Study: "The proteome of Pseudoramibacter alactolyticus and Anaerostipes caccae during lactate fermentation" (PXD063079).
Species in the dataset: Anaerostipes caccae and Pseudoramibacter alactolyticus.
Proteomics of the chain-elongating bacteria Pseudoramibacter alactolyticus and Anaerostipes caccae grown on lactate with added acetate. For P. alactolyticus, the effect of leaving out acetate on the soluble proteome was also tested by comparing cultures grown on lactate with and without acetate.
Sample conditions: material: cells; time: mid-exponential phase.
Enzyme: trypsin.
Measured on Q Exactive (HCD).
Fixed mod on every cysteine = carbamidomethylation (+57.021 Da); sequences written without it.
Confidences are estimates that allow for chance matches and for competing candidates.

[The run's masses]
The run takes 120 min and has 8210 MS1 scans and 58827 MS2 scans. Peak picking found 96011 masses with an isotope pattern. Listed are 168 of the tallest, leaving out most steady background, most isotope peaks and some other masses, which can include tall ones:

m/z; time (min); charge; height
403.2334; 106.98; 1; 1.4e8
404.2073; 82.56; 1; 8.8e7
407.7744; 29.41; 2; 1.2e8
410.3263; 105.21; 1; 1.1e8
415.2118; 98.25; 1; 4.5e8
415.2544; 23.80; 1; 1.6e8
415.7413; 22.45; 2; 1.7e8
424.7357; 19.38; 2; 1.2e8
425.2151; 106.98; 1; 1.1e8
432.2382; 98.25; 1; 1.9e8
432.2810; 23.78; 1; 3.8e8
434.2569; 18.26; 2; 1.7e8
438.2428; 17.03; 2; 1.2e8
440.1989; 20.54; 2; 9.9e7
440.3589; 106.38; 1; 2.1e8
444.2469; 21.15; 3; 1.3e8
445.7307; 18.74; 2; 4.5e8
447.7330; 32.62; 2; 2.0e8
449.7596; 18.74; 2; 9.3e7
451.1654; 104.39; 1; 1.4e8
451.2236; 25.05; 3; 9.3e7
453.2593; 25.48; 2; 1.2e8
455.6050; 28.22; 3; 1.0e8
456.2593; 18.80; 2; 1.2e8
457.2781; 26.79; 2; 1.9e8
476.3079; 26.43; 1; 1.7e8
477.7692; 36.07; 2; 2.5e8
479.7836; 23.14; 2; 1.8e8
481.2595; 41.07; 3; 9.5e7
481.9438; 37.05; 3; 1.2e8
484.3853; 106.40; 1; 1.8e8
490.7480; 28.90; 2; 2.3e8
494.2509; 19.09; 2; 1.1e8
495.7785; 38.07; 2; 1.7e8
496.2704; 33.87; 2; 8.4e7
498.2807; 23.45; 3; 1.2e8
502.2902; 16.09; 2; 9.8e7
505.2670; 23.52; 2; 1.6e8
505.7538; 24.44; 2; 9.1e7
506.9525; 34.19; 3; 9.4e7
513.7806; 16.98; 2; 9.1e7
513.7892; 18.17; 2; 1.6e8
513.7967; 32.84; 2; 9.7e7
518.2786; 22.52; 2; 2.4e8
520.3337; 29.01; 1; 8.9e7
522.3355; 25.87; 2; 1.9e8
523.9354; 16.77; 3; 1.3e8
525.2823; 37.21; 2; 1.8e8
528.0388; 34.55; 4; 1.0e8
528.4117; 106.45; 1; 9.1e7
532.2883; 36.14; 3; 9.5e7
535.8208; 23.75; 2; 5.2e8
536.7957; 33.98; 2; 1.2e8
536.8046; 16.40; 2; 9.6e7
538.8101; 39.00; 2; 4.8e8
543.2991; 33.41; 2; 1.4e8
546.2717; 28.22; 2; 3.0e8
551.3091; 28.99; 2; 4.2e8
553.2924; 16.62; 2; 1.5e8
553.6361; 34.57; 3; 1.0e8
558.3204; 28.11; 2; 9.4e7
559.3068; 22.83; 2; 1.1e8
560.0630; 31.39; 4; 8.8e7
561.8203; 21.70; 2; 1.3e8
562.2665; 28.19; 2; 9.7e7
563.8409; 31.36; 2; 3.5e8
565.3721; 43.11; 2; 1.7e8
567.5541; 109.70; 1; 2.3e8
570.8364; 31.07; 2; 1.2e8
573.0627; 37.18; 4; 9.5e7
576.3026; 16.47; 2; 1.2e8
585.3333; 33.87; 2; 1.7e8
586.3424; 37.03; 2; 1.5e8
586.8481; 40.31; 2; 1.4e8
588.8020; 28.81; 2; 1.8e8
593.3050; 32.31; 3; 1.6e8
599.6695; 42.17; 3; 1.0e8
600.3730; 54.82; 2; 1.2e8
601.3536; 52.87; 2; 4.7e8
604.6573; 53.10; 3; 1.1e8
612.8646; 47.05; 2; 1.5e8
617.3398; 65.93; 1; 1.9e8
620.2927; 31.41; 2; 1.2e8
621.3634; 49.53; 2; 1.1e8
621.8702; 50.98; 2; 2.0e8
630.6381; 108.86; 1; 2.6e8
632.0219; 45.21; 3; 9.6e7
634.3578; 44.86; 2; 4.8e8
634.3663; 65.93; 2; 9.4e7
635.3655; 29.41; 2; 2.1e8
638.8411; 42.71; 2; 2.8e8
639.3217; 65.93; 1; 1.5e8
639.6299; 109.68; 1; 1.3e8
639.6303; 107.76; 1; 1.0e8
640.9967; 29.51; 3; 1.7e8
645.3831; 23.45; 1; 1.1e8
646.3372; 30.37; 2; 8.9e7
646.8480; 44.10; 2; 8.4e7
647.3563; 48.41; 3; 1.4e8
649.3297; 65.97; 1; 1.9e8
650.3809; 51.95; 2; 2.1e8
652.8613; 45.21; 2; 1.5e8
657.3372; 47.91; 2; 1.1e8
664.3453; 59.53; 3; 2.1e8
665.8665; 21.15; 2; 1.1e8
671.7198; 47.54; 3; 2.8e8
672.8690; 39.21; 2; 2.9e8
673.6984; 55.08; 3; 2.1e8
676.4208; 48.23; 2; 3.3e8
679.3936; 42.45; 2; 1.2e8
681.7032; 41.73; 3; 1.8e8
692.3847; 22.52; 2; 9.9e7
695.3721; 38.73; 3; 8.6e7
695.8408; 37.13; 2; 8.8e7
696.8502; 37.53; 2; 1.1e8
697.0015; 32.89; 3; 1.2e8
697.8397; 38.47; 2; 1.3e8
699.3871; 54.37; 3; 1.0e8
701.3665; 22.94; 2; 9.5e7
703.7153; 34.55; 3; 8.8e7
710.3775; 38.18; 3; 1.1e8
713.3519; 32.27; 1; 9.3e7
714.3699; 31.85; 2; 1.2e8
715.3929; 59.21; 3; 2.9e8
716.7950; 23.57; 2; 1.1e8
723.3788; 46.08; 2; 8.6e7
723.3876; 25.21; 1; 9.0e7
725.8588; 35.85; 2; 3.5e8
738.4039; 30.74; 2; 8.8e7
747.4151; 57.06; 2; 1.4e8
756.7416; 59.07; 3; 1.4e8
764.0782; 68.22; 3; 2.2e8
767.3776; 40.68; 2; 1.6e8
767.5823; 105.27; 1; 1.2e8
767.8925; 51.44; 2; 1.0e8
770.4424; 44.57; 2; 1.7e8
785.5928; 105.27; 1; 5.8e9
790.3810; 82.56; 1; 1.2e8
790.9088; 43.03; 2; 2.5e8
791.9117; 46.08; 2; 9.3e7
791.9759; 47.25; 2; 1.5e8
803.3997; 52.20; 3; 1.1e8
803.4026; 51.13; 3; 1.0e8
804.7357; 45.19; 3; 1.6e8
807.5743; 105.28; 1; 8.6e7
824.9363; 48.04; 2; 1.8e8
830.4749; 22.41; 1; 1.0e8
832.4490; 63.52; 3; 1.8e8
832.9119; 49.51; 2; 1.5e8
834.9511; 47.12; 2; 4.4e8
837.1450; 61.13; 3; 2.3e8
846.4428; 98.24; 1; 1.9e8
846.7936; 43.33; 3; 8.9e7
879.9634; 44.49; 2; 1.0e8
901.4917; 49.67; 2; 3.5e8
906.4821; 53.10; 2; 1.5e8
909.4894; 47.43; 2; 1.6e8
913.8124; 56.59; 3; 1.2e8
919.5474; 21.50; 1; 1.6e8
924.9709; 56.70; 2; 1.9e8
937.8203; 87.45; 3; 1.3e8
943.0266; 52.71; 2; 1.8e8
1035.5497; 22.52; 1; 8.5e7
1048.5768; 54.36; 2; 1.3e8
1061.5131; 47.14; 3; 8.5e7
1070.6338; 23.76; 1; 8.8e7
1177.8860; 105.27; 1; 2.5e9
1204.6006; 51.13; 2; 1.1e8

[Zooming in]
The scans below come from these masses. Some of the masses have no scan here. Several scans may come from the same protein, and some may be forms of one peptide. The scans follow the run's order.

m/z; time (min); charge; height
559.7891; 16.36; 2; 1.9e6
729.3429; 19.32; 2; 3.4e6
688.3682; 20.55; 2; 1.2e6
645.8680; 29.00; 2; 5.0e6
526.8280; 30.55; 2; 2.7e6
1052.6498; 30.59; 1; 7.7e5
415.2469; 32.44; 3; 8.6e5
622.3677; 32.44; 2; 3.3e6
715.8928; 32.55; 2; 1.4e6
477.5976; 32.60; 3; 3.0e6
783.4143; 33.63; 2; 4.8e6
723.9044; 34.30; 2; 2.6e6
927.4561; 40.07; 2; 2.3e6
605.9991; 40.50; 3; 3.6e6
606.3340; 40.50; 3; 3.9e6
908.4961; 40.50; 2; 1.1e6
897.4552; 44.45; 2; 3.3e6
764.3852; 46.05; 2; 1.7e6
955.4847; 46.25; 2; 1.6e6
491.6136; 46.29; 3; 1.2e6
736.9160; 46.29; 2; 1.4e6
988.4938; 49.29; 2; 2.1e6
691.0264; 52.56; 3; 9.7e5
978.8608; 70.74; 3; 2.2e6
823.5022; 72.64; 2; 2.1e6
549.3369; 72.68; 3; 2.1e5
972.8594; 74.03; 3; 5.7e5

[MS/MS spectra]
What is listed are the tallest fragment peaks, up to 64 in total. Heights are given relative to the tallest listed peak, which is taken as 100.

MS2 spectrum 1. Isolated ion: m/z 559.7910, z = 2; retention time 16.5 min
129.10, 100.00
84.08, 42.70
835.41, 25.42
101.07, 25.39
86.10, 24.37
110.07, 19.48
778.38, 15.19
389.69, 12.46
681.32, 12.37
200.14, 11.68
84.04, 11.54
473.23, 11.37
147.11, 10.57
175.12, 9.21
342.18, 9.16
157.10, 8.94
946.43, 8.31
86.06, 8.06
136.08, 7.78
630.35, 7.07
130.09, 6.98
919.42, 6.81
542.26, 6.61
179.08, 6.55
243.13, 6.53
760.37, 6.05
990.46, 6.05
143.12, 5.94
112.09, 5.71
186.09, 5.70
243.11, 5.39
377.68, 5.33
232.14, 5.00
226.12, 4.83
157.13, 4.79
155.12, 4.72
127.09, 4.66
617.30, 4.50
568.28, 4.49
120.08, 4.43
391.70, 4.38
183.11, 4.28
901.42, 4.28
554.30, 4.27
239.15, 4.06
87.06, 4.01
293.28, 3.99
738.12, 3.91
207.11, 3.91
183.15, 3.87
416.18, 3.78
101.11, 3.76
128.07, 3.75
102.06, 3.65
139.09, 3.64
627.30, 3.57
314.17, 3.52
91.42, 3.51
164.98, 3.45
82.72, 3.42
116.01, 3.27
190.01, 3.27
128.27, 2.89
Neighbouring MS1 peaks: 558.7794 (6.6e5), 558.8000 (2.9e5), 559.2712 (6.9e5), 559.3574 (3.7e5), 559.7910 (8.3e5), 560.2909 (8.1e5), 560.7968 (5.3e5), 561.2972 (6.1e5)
Sequence: KACEGVLEGR
Probability correct: 0.65
Next best: another sequence or form (prob. 0.35)
From: Thiamine pyrophosphate enzyme, central domain protein (ANACAC_03486, B0MIN1, Anaerostipes caccae), if the peptide is right
Fragment annotation:
mz,ion
175.12,y1
232.14,y2
630.35,y6
919.42,y8
990.46,y9
200.14,b2
901.42,y8-H2O
183.11,b2-NH3
627.30,b6-H2O
101.11,a1
84.04,imm(E-H2O)
84.08,imm(K-NH3)
86.10,imm(L/I)
102.06,imm(E)
112.09,imm(R-NH3)

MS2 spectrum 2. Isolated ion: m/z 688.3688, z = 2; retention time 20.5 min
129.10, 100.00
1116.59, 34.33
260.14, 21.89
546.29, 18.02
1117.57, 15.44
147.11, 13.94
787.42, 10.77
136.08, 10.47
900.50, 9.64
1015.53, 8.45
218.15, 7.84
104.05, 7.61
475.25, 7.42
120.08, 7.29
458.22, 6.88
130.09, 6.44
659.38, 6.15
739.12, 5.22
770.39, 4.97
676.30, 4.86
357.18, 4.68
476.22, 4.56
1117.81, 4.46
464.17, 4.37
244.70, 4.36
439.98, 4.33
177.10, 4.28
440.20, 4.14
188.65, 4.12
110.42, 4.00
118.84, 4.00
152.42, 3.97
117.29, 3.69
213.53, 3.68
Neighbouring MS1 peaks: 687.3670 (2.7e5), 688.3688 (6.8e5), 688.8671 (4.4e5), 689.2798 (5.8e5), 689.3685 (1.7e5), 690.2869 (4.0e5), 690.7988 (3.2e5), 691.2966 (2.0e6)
Sequence: MKTDIQIAQEAK
Probability correct: 0.99
From: Formate--tetrahydrofolate ligase (fhs, B0MJ48, Anaerostipes caccae)
Fragment annotation:
mz,ion
147.11,y1
218.15,y2
475.25,y4
546.29,y5
659.38,y6
787.42,y7
900.50,y8
1015.53,y9
1116.59,y10
260.14,b2
476.22,b4
129.10,y1-H2O
130.09,y1-NH3
458.22,y4-NH3
770.39,y7-NH3
357.18,int DIQ
104.05,imm(M)

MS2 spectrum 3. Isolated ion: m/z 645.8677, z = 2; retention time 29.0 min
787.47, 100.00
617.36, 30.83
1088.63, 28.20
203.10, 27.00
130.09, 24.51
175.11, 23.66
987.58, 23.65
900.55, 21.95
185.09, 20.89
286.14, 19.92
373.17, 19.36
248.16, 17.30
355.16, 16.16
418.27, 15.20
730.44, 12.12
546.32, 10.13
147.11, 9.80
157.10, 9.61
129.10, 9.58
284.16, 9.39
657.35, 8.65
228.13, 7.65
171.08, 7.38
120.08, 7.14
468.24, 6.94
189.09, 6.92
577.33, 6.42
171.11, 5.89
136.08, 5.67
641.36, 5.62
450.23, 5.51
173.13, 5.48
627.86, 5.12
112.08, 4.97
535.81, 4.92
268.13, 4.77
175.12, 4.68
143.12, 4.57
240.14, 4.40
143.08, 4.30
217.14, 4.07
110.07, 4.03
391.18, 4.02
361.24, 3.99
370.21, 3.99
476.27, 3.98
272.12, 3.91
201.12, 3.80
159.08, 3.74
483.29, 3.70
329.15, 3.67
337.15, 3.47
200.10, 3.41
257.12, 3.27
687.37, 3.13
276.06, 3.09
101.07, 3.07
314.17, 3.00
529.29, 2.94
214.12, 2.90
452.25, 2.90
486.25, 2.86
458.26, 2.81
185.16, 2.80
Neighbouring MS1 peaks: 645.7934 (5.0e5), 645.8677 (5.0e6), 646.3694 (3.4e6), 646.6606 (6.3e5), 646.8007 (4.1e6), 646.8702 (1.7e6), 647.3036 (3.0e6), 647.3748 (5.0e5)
Sequence: TTTSIGLAQGLTK
Probability correct: 0.99
From: Formate--tetrahydrofolate ligase (fhs, B0MJ48, Anaerostipes caccae)
Fragment annotation:
mz,ion
147.11,y1
248.16,y2
361.24,y3
418.27,y4
546.32,y5
617.36,y6
730.44,y7
787.47,y8
900.55,y9
987.58,y10
1088.63,y11
203.10,b2
391.18,b4
129.10,y1-H2O
130.09,y1-NH3
529.29,y5-NH3
535.81,y11-H2O²⁺
185.09,b2-H2O
286.14,b3-H2O
373.17,b4-H2O
486.25,b5-H2O
175.11,a2
143.12,int IG-CO
171.08,int TS-H2O
171.11,int IG
173.13,int SI-CO
189.09,int TS
200.10,int AQ
201.12,int SI
257.12,int AQG
370.21,int GLAQ
101.07,imm(Q)

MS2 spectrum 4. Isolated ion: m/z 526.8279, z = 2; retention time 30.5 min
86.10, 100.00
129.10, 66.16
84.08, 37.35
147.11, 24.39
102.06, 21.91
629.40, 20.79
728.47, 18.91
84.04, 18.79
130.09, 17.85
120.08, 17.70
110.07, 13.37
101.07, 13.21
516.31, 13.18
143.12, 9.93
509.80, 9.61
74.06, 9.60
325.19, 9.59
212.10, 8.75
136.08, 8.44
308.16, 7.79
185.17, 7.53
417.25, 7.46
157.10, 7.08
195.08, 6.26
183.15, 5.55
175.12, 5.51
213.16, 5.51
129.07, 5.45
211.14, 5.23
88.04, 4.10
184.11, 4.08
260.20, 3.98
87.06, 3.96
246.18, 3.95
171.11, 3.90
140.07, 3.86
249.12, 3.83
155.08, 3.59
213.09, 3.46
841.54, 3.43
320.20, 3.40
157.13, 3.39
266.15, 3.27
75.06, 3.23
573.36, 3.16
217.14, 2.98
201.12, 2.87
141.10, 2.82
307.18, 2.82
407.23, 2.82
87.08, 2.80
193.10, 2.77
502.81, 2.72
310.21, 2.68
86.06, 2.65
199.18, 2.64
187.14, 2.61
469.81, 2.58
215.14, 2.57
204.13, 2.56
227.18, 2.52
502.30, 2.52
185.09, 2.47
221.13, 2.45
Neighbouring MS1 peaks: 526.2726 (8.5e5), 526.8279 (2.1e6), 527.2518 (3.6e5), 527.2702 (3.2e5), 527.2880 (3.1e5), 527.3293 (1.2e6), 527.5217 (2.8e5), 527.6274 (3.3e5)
Sequence: NPLVIVGGGVK
Probability correct: 0.99
From: Thiamine pyrophosphate enzyme, central domain protein (ANACAC_03486, B0MIN1, Anaerostipes caccae)
Fragment annotation:
mz,ion
147.11,y1
246.18,y2
417.25,y5
516.31,y6
629.40,y7
728.47,y8
841.54,y9
469.81,y10²⁺
212.10,b2
325.19,b3
129.10,y1-H2O
130.09,y1-NH3
195.08,b2-NH3
307.18,b3-H2O
308.16,b3-NH3
407.23,b4-NH3
87.06,a1
184.11,a2
157.10,int VG
183.15,int PL-CO
185.17,int LV-CO
211.14,int PL
213.16,int LV
310.21,int PLV
84.08,imm(K-NH3)
86.10,imm(L/I)

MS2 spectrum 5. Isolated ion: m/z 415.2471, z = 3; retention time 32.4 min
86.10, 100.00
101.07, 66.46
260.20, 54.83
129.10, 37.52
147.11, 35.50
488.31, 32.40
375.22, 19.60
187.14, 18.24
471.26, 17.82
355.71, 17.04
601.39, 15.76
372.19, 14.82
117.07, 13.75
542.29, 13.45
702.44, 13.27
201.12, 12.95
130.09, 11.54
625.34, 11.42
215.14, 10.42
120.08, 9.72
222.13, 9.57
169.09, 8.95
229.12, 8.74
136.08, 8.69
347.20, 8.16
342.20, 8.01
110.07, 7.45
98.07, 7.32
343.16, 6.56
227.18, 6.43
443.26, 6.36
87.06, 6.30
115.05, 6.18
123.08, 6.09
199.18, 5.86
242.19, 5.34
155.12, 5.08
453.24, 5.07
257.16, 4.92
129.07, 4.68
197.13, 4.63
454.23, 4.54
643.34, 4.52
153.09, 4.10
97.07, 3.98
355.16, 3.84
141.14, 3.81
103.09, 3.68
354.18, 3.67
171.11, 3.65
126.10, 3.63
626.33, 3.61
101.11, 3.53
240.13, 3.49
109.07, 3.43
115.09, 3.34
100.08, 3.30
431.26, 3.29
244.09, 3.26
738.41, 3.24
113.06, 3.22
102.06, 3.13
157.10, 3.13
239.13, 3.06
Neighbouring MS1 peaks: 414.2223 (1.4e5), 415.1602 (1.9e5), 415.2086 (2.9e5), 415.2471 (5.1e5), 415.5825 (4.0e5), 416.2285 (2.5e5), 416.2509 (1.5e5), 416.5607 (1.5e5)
Sequence: KQDVATLIDLK
Probability correct: 0.99
From: Thiamine pyrophosphate enzyme, central domain protein (ANACAC_03486, B0MIN1, Anaerostipes caccae)
Fragment annotation:
mz,ion
147.11,y1
260.20,y2
375.22,y3
488.31,y4
601.39,y5
702.44,y6
257.16,b2
372.19,b3
471.26,b4
542.29,b5
643.34,b6
129.10,y1-H2O
130.09,y1-NH3
242.19,y2-H2O
240.13,b2-NH3
120.08,b2-H2O²⁺
354.18,b3-H2O
355.16,b3-NH3
453.24,b4-H2O
454.23,b4-NH3
625.34,b6-H2O
738.41,b7-H2O
101.11,a1
171.11,int VA
187.14,int TL-CO
197.13,int TL-H2O
199.18,int LI-CO
201.12,int ID-CO
215.14,int TL
227.18,int LI
229.12,int ID
244.09,int QD
342.20,int LID
343.16,int QDV
86.10,imm(L/I)
101.07,imm(Q)

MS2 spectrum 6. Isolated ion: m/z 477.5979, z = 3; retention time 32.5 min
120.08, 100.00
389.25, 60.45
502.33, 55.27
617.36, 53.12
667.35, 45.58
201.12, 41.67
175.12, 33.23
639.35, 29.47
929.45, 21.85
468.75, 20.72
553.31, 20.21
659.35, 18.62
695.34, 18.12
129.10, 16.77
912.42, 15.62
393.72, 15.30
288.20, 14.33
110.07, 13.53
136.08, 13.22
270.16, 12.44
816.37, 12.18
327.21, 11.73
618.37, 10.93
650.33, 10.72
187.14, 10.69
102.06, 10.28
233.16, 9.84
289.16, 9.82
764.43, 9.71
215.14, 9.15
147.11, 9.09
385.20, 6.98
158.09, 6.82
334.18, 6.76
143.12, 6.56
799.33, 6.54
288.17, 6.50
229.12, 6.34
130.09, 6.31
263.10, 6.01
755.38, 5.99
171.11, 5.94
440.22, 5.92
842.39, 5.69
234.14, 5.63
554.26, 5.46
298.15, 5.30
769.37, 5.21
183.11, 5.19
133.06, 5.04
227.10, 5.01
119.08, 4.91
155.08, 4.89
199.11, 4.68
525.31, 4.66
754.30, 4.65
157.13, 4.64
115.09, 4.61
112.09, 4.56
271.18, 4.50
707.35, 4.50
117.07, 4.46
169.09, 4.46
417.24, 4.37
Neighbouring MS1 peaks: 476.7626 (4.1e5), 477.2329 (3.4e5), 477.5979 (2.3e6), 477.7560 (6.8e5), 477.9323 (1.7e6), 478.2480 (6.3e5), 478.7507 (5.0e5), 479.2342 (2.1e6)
Sequence: LGRPENFDITIR
Probability correct: 0.99
From: Formate--tetrahydrofolate ligase (fhs, B0MJ48, Anaerostipes caccae)
Fragment annotation:
mz,ion
175.12,y1
288.20,y2
389.25,y3
502.33,y4
617.36,y5
764.43,y6
659.35,y11²⁺
171.11,b2
327.21,b3
553.31,b5
667.35,b6
334.18,b6²⁺
929.45,b8
158.09,y1-NH3
271.18,y2-NH3
650.33,b6-NH3
912.42,b8-NH3
143.12,a2
525.31,a5
187.14,int IT-CO
199.11,int PE-CO
201.12,int DI-CO
215.14,int IT
227.10,int PE
229.12,int DI
263.10,int FD
440.22,int GRPE
102.06,imm(E)
112.09,imm(R-NH3)
120.08,imm(F)

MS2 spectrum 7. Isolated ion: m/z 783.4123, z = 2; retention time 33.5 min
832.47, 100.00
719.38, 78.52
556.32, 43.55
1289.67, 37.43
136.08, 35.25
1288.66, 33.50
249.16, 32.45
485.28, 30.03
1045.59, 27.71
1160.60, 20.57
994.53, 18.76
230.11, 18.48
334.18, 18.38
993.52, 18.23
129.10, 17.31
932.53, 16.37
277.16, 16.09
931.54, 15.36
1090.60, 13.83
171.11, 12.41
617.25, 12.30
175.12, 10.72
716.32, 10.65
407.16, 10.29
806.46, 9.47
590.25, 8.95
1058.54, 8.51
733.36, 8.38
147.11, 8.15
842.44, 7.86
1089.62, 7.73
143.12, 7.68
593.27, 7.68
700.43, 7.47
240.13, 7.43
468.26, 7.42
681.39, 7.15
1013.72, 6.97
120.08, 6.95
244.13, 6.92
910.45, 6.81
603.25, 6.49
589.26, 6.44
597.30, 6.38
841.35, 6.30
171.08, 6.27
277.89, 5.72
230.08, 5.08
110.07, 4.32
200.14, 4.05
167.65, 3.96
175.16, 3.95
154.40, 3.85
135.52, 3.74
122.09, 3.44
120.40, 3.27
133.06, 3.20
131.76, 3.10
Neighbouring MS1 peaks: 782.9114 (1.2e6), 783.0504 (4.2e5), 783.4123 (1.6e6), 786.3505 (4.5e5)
Sequence: IYGADNVIYAPAAAR with an M+1 precursor
Probability correct: 0.99
From: Formate--tetrahydrofolate ligase (fhs, B0MJ48, Anaerostipes caccae)
Fragment annotation:
mz,ion
175.12,y1
485.28,y5
556.32,y6
719.38,y7
832.47,y8
931.54,y9
1160.60,y11
1288.66,y13
277.16,b2
334.18,b3
468.26,y5-NH3
617.25,b6-NH3
716.32,b7-NH3
249.16,a2
230.08,int DN
240.13,int APA
407.16,int YGAD
136.08,imm(Y)
932.53,y9 isotope
1289.67,y13 isotope

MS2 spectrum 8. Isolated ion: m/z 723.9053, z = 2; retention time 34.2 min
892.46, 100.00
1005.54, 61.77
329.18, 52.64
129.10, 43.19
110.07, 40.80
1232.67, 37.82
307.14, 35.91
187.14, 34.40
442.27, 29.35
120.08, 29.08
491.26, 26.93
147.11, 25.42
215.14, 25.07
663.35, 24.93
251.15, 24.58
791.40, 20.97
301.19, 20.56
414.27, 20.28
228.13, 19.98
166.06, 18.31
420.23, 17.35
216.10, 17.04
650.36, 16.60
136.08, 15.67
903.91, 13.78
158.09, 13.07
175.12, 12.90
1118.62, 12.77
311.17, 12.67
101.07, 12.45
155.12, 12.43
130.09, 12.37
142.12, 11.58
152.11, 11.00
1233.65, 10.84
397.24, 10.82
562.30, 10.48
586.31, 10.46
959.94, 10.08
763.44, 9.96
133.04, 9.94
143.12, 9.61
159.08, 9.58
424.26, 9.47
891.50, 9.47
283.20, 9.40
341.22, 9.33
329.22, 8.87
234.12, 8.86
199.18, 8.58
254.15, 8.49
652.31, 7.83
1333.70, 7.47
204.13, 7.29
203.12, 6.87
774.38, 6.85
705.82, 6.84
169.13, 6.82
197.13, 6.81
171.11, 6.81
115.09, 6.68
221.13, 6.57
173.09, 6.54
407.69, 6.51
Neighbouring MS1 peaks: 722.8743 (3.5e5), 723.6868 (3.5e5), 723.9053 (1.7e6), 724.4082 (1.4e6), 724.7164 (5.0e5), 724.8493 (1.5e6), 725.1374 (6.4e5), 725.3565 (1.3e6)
Sequence: LTGGLITQTAALCK
Probability correct: 0.99
From: Thiamine pyrophosphate enzyme, central domain protein (ANACAC_03486, B0MIN1, Anaerostipes caccae)
Fragment annotation:
mz,ion
147.11,y1
307.14,y2
420.23,y3
491.26,y4
562.30,y5
663.35,y6
892.46,y8
1005.54,y9
1118.62,y10
1232.67,y12
215.14,b2
329.18,b4
442.27,b5
129.10,y1-H2O
130.09,y1-NH3
774.38,y7-NH3
197.13,b2-H2O
254.15,b3-H2O
311.17,b4-H2O
424.26,b5-H2O
187.14,a2
301.19,a4
414.27,a5
143.12,int GL-CO
159.08,int TG
171.11,int GL
173.09,int TA
216.10,int TGG
228.13,int GGL
341.22,int GGLI
101.07,imm(Q)
133.04,imm(C(cam))

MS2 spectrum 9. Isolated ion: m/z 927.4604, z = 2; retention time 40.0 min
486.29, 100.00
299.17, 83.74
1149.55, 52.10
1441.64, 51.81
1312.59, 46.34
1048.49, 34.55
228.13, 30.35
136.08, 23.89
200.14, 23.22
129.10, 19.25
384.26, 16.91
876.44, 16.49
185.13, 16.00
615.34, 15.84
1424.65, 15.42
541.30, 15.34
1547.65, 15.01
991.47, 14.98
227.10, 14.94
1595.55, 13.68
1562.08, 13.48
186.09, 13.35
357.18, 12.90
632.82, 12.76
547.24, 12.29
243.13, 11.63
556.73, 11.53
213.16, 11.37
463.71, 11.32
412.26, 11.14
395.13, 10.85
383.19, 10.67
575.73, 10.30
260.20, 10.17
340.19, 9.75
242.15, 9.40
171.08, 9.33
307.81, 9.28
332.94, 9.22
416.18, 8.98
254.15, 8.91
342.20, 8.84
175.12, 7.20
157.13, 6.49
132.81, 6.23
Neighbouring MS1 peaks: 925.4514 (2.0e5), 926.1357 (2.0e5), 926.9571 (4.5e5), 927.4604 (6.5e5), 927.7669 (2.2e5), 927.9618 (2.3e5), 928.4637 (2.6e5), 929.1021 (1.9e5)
Sequence: LANIEYTGDNFEPEIK with an M+1 precursor
Probability correct: 0.99
From: Thiamine pyrophosphate enzyme, central domain protein (ANACAC_03486, B0MIN1, Anaerostipes caccae)
Fragment annotation:
mz,ion
260.20,y2
486.29,y4
615.34,y5
876.44,y7
991.47,y8
1048.49,y9
1149.55,y10
1312.59,y11
1441.64,y12
185.13,b2
299.17,b3
412.26,b4
541.30,b5
129.10,y1-H2O
1424.65,y12-NH3
157.13,a2
384.26,a4
186.09,int AN
200.14,int NI-CO
227.10,int EP
228.13,int NI
243.13,int IE
340.19,int PEI
357.18,int NIE
136.08,imm(Y)

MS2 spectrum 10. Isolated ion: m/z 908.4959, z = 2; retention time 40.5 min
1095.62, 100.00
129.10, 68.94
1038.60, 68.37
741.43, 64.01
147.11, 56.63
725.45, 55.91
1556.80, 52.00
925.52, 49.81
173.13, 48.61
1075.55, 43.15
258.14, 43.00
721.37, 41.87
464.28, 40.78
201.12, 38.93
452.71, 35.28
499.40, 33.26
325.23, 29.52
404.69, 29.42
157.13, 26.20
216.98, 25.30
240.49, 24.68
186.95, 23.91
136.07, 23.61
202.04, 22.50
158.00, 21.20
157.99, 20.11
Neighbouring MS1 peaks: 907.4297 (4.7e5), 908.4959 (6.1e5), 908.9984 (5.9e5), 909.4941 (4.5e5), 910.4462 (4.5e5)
Sequence: TVAALREPSLGPCFGIK
Probability correct: 0.98
From: Formate--tetrahydrofolate ligase (fhs, B0MJ48, Anaerostipes caccae)
Fragment annotation:
mz,ion
147.11,y1
464.28,y4
721.37,y6
1075.55,y10
201.12,b2
741.43,b7
925.52,b9
1038.60,b10
1095.62,b11
1556.80,b15
129.10,y1-H2O
173.13,a2
258.14,int SLG

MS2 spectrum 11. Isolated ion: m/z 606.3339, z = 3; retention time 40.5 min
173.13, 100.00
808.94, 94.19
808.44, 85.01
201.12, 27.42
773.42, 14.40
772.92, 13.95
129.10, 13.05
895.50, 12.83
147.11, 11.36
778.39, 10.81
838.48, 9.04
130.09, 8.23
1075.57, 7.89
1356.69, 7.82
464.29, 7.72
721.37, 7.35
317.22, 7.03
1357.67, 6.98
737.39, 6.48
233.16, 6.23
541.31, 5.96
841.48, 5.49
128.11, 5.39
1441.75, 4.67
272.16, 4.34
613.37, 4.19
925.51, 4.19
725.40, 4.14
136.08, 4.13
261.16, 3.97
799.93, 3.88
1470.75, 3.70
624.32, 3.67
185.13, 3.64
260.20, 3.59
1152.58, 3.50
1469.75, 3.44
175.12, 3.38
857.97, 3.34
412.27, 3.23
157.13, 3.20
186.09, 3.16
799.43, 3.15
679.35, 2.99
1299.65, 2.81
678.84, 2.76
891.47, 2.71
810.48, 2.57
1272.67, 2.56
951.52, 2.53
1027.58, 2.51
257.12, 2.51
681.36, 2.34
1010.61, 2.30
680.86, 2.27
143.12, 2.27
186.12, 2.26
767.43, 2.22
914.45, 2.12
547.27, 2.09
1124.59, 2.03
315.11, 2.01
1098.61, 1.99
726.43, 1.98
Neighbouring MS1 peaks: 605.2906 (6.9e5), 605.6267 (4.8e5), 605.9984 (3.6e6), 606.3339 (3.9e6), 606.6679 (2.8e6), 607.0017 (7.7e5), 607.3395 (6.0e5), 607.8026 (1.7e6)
Sequence: TVAALREPSLGPCFGIK with an M+1 precursor
Probability correct: 0.99
From: Formate--tetrahydrofolate ligase (fhs, B0MJ48, Anaerostipes caccae)
Fragment annotation:
mz,ion
147.11,y1
260.20,y2
317.22,y3
464.29,y4
624.32,y5
721.37,y6
778.39,y7
891.47,y8
1075.57,y10
680.86,y12²⁺
737.39,y13²⁺
772.92,y14²⁺
808.44,y15²⁺
857.97,y16²⁺
201.12,b2
272.16,b3
838.48,b8
925.51,b9
129.10,y1-H2O
130.09,y1-NH3
799.43,y15-H2O²⁺
799.93,y15-NH3²⁺
173.13,a2
810.48,a8
157.13,int AL-CO
185.13,int AL
315.11,int GPC
412.27,int AALR
681.36,y12²⁺ isotope
773.42,y14²⁺ isotope
808.94,y15²⁺ isotope

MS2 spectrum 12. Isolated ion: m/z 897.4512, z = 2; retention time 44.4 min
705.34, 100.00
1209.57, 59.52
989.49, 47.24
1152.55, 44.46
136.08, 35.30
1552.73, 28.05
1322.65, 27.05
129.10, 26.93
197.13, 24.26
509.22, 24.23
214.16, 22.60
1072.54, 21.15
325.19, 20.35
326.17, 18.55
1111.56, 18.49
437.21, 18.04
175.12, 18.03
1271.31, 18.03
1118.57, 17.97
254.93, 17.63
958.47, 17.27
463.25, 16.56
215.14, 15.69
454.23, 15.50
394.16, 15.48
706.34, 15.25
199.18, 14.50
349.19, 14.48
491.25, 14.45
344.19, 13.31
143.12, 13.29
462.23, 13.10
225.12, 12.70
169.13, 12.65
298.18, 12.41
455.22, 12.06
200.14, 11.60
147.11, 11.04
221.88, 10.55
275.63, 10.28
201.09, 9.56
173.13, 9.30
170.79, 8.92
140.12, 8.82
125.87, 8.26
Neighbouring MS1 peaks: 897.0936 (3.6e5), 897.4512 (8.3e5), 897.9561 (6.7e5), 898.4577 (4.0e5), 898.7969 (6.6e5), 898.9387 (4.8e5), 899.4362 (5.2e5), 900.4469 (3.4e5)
Sequence: QLTELGYGNLPVCMAK
Probability correct: 0.99
From: Formate--tetrahydrofolate ligase (fhs, B0MJ48, Anaerostipes caccae)
Fragment annotation:
mz,ion
147.11,y1
349.19,y3
509.22,y4
705.34,y6
989.49,y9
1152.55,y10
1209.57,y11
1322.65,y12
1552.73,y14
129.10,y1-H2O
200.14,y2-H2O
225.12,b2-NH3
325.19,b3-H2O
326.17,b3-NH3
454.23,b4-H2O
455.22,b4-NH3
958.47,b9-H2O
1072.54,b10-NH3
214.16,a2
169.13,int PV-CO
197.13,int PV
215.14,int LT
136.08,imm(Y)

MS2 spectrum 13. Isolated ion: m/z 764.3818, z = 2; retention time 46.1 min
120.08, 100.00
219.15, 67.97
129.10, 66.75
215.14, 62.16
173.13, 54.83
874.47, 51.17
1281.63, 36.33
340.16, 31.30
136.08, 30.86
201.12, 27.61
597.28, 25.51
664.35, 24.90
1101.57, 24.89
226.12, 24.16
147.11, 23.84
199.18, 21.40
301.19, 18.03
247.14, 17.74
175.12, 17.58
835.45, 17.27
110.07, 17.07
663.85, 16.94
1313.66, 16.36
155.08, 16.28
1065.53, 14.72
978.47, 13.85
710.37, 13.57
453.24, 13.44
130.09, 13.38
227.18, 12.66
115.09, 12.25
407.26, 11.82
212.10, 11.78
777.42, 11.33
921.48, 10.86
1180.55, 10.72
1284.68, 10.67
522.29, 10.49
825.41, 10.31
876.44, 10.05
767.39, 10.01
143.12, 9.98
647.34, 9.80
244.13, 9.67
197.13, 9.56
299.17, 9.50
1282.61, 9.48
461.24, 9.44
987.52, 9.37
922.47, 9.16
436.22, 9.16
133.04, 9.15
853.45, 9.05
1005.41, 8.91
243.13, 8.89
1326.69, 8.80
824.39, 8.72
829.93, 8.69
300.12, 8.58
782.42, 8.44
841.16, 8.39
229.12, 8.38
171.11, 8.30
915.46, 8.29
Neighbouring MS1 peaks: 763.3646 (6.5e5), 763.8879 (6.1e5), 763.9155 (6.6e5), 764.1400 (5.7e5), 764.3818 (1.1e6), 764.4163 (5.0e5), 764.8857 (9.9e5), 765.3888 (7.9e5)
Sequence: FVTDTEAELDFIK
Probability correct: 0.99
From: Formate--tetrahydrofolate ligase (fhs, B0MJ48, Anaerostipes caccae)
Fragment annotation:
mz,ion
147.11,y1
407.26,y3
522.29,y4
835.45,y7
1281.63,y11
247.14,b2
129.10,y1-H2O
130.09,y1-NH3
219.15,a2
120.08,imm(F)

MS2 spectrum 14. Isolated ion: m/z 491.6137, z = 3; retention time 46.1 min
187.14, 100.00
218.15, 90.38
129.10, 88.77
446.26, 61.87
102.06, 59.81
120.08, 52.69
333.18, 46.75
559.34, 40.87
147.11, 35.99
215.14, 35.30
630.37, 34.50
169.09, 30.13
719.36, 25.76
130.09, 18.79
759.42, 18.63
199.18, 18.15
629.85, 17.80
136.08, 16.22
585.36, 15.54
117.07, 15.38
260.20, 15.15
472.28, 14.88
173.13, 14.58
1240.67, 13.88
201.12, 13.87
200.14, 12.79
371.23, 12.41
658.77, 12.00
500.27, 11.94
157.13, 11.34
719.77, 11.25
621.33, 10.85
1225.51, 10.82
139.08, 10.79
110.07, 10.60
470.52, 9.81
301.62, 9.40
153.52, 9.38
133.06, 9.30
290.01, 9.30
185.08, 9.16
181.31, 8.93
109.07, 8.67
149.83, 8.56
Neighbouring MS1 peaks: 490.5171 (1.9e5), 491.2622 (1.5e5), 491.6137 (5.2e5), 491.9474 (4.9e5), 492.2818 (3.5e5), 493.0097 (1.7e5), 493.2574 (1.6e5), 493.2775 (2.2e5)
Sequence: TIKELEEALIDAK
Probability correct: 0.99
From: Thiamine pyrophosphate enzyme, central domain protein (ANACAC_03486, B0MIN1, Anaerostipes caccae)
Fragment annotation:
mz,ion
147.11,y1
218.15,y2
333.18,y3
446.26,y4
559.34,y5
759.42,y7
629.85,y11²⁺
215.14,b2
472.28,b4
585.36,b5
129.10,y1-H2O
130.09,y1-NH3
200.14,y2-H2O
201.12,y2-NH3
1240.67,y11-H2O
621.33,y11-NH3²⁺
187.14,a2
371.23,int IKE
500.27,int KELE
102.06,imm(E)

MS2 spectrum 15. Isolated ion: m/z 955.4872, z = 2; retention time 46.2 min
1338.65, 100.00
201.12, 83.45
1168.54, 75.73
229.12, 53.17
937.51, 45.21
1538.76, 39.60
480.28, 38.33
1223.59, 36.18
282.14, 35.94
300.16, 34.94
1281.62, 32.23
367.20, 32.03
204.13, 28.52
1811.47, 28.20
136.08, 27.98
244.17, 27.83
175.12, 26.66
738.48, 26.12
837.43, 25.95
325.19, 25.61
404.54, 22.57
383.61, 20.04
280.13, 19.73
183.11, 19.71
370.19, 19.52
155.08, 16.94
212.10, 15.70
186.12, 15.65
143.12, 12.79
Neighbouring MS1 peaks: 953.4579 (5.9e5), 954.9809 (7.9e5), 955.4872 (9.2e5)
Sequence: EVAASLGISEDDLELYGK with an M+1 precursor
Probability correct: 0.90
From: Formate--tetrahydrofolate ligase (fhs, B0MJ48, Anaerostipes caccae)
Fragment annotation:
mz,ion
204.13,y2
367.20,y3
480.28,y4
837.43,y7
1168.54,y10
1281.62,y11
1338.65,y12
1538.76,y14
229.12,b2
300.16,b3
186.12,y2-H2O
282.14,b3-H2O
201.12,a2
136.08,imm(Y)

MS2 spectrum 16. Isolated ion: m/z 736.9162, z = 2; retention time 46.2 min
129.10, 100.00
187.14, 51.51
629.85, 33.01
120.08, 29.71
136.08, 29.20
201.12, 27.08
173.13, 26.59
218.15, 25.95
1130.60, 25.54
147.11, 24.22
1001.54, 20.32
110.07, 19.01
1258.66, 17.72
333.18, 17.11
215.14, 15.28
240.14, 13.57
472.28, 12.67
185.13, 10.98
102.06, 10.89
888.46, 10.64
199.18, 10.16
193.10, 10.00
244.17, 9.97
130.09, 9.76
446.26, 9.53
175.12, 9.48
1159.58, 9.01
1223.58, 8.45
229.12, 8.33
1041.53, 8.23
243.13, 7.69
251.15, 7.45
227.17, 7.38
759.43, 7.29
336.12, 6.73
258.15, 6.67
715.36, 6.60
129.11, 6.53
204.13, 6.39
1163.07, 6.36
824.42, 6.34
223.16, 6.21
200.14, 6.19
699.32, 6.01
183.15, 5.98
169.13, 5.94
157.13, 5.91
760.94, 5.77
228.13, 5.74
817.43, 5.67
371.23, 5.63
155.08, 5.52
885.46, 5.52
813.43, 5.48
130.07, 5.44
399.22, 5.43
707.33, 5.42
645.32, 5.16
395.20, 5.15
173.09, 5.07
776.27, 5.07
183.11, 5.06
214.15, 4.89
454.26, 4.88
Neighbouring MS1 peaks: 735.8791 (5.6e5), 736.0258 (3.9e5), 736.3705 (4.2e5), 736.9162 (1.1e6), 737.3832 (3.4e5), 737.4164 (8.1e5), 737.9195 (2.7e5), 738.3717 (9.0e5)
Same neutral mass as scan 14, in a different charge state and at about the same time. The peaks in common include scan 14's b2, b4, y1, y2, y3, y4, y7 and y11²⁺.
Sequence: TIKELEEALIDAK
Probability correct: 0.99
From: Thiamine pyrophosphate enzyme, central domain protein (ANACAC_03486, B0MIN1, Anaerostipes caccae)
Fragment annotation:
mz,ion
147.11,y1
218.15,y2
333.18,y3
446.26,y4
759.43,y7
888.46,y8
1001.54,y9
1130.60,y10
629.85,y11²⁺
215.14,b2
472.28,b4
129.10,y1-H2O
130.09,y1-NH3
200.14,y2-H2O
201.12,y2-NH3
454.26,b4-H2O
187.14,a2
371.23,int IKE
102.06,imm(E)

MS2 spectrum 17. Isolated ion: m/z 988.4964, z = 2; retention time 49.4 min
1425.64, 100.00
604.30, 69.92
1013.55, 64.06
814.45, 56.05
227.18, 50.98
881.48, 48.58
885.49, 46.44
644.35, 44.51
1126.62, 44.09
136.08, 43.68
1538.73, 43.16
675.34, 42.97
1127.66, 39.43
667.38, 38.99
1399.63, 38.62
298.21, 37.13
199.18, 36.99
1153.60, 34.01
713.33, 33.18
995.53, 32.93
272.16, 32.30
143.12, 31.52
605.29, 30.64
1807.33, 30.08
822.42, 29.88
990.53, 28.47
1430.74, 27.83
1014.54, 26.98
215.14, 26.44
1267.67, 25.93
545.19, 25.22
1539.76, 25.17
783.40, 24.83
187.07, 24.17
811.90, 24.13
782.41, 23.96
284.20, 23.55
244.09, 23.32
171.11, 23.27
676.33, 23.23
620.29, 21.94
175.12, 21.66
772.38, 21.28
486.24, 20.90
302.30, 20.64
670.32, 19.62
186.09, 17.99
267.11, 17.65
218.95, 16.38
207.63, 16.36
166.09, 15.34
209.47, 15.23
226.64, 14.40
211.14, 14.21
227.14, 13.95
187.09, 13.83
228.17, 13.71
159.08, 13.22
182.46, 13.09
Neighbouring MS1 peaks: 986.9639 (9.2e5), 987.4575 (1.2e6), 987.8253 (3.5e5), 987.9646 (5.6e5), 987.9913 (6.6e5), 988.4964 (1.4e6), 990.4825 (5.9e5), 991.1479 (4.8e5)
Sequence: KPAAEGIDVNEDGEITGLF with an M+1 precursor
Probability correct: 0.85
Next best: another sequence or form (prob. 0.15)
From: Formate--tetrahydrofolate ligase (fhs, B0MJ48, Anaerostipes caccae)
Fragment annotation:
mz,ion
166.09,y1
667.38,b7
782.41,b8
881.48,b9
995.53,b10
620.29,b12²⁺
1425.64,b14
713.33,b14²⁺
1538.73,b15
811.90,b16-NH3²⁺
272.16,int ITG

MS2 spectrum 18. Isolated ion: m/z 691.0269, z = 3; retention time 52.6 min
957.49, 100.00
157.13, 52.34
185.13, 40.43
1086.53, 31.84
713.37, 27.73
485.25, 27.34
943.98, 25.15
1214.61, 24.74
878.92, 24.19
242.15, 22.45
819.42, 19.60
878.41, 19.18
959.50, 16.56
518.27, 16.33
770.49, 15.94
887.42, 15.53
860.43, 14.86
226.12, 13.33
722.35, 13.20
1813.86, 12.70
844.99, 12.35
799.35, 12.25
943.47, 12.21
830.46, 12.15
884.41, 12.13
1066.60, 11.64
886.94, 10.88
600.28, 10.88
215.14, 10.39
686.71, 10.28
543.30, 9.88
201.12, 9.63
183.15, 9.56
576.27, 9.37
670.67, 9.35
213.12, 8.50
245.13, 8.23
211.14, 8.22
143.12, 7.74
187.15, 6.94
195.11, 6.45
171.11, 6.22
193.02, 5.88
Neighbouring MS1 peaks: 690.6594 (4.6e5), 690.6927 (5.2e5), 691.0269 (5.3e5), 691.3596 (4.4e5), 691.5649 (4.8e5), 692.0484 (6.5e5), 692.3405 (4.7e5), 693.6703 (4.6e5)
Sequence: AILQEDSVKEPFLDYFR with an M+1 precursor
Probability correct: 0.99
From: Thermophilic metalloprotease (M29) (ANACAC_02771, B0MGQ2, Anaerostipes caccae)
Fragment annotation:
mz,ion
485.25,y3
600.28,y4
713.37,y5
860.43,y6
957.49,y7
1086.53,y8
1214.61,y9
886.94,y14²⁺
943.47,y15²⁺
185.13,b2
878.41,y14-NH3²⁺
157.13,a2
242.15,int LQ
245.13,int PF
878.92,y14-NH3²⁺ isotope
943.98,y15²⁺ isotope

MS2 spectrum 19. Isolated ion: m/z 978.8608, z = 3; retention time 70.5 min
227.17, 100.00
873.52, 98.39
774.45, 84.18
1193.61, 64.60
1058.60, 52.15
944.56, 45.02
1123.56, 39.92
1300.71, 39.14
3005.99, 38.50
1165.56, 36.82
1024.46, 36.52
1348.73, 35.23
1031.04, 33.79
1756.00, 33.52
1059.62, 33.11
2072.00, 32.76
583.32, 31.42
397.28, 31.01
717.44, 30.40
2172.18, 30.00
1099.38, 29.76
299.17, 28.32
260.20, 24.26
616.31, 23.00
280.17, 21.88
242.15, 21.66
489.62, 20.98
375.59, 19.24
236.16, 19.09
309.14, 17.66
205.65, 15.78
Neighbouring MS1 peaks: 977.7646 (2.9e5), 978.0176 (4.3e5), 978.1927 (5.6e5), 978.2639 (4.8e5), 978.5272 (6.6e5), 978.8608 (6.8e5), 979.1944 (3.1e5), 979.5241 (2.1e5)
Sequence: IIVAYNM[Oxidation]DKEPVTAAELNAVGAMAALLK with an M+2 precursor
Probability correct: 0.80
Next best: IIVAYNMDKEP[Oxidation]VTAAELNAVGAMAALLK with an M+2 precursor (prob. 0.10)
Too few site-determining ions to place the modification firmly.
From: Formate--tetrahydrofolate ligase (fhs, B0MJ48, Anaerostipes caccae)
Fragment annotation, assuming the first:
mz,ion
260.20,y2
717.44,y7
774.45,y8
873.52,y9
944.56,y10
1058.60,y11
227.17,b2
397.28,b4
299.17,int LNA

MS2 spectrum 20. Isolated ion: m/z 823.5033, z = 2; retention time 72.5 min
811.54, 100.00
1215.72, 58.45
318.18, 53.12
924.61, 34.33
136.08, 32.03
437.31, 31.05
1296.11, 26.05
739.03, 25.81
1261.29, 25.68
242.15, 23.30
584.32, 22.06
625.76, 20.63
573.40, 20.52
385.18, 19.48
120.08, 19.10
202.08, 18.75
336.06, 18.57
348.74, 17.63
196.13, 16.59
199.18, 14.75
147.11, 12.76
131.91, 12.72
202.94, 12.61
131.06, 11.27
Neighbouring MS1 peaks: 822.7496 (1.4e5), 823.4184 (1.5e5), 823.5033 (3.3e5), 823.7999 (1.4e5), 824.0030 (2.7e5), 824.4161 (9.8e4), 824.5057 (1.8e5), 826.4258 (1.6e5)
Sequence: FGILYQLPILIVEK
Probability correct: 0.90
From: Thermophilic metalloprotease (M29) (ANACAC_02771, B0MGQ2, Anaerostipes caccae)
Fragment annotation:
mz,ion
147.11,y1
811.54,y7
924.61,y8
1215.72,y10
318.18,b3
242.15,int QL
437.31,int LPIL
120.08,imm(F)
136.08,imm(Y)

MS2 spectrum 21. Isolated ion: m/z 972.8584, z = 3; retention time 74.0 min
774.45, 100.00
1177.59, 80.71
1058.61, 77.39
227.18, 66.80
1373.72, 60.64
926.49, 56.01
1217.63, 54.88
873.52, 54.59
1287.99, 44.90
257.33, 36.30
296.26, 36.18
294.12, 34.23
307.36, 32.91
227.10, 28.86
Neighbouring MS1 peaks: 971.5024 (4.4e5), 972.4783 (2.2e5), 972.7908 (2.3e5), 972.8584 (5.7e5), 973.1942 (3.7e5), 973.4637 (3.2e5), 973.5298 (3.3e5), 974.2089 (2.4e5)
Sequence: IIVAYNMDKEPVTAAELNAVGAMAALLK
Probability correct: 0.60
Next best: another sequence or form (prob. 0.40)
From: Formate--tetrahydrofolate ligase (fhs, B0MJ48, Anaerostipes caccae), if the peptide is right
Fragment annotation:
mz,ion
774.45,y8
873.52,y9
227.18,b2
1177.59,b10
1373.72,b12
227.10,int EP

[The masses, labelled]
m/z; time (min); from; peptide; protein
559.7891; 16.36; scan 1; KACEGVLEGR (uncertain); Thiamine pyrophosphate enzyme, central domain protein (B0MIN1), if the peptide is right
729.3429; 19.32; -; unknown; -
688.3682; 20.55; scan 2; MKTDIQIAQEAK; fhs
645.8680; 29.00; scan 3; TTTSIGLAQGLTK; fhs
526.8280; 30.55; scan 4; NPLVIVGGGVK; Thiamine pyrophosphate enzyme, central domain protein (B0MIN1)
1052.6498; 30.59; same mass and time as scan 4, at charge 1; NPLVIVGGGVK; Thiamine pyrophosphate enzyme, central domain protein (B0MIN1)
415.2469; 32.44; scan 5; KQDVATLIDLK; Thiamine pyrophosphate enzyme, central domain protein (B0MIN1)
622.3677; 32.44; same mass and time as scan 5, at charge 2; KQDVATLIDLK; Thiamine pyrophosphate enzyme, central domain protein (B0MIN1)
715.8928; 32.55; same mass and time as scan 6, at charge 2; LGRPENFDITIR; fhs
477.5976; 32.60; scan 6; LGRPENFDITIR; fhs
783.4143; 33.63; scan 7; IYGADNVIYAPAAAR with an M+1 precursor; fhs
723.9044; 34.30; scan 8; LTGGLITQTAALCK; Thiamine pyrophosphate enzyme, central domain protein (B0MIN1)
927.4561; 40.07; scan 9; LANIEYTGDNFEPEIK with an M+1 precursor; Thiamine pyrophosphate enzyme, central domain protein (B0MIN1)
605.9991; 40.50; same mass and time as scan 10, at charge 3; TVAALREPSLGPCFGIK; fhs
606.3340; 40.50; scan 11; TVAALREPSLGPCFGIK with an M+1 precursor; fhs
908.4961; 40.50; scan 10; TVAALREPSLGPCFGIK; fhs
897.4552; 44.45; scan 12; QLTELGYGNLPVCMAK; fhs
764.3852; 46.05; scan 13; FVTDTEAELDFIK; fhs
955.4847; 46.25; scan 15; EVAASLGISEDDLELYGK with an M+1 precursor; fhs
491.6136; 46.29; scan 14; TIKELEEALIDAK; Thiamine pyrophosphate enzyme, central domain protein (B0MIN1)
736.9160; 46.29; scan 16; TIKELEEALIDAK; Thiamine pyrophosphate enzyme, central domain protein (B0MIN1)
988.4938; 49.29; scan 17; KPAAEGIDVNEDGEITGLF with an M+1 precursor; fhs
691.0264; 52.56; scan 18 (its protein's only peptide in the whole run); AILQEDSVKEPFLDYFR with an M+1 precursor; Thermophilic metalloprotease (M29) (B0MGQ2) (rests on one peptide)
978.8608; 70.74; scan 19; IIVAYNM[Oxidation]DKEPVTAAELNAVGAMAALLK with an M+2 precursor (site uncertain); fhs
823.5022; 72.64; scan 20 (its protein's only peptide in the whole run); FGILYQLPILIVEK; Thermophilic metalloprotease (M29) (B0MGQ2) (rests on one peptide)
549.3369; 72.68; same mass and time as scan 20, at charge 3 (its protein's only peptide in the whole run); FGILYQLPILIVEK; Thermophilic metalloprotease (M29) (B0MGQ2) (rests on one peptide)
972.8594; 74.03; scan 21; IIVAYNMDKEPVTAAELNAVGAMAALLK (uncertain); fhs, if the peptide is right

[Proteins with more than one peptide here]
- Scans 2, 3, 6, 7, 10, 11, 12, 13, 15, 17 and 19: 10 peptides of Formate--tetrahydrofolate ligase (fhs, B0MJ48, Anaerostipes caccae). These scans cover residues 1-12, 18-35, 72-84, 89-105, 222-249, 381-393, 456-470, 474-489, 501-512 and 539-557 of its 557 residues. Scan 21 may belong here too.
- Scans 4, 5, 8, 9, 14 and 16: 5 peptides of Thiamine pyrophosphate enzyme, central domain protein (ANACAC_03486, B0MIN1, Anaerostipes caccae). These scans cover residues 233-243, 386-401, 414-427 and 578-601 of its 645 residues. Scan 1 may belong here too.
- Scans 18 and 20: 2 peptides of Thermophilic metalloprotease (M29) (ANACAC_02771, B0MGQ2, Anaerostipes caccae). These scans cover residues 13-29 and 560-573 of its 662 residues.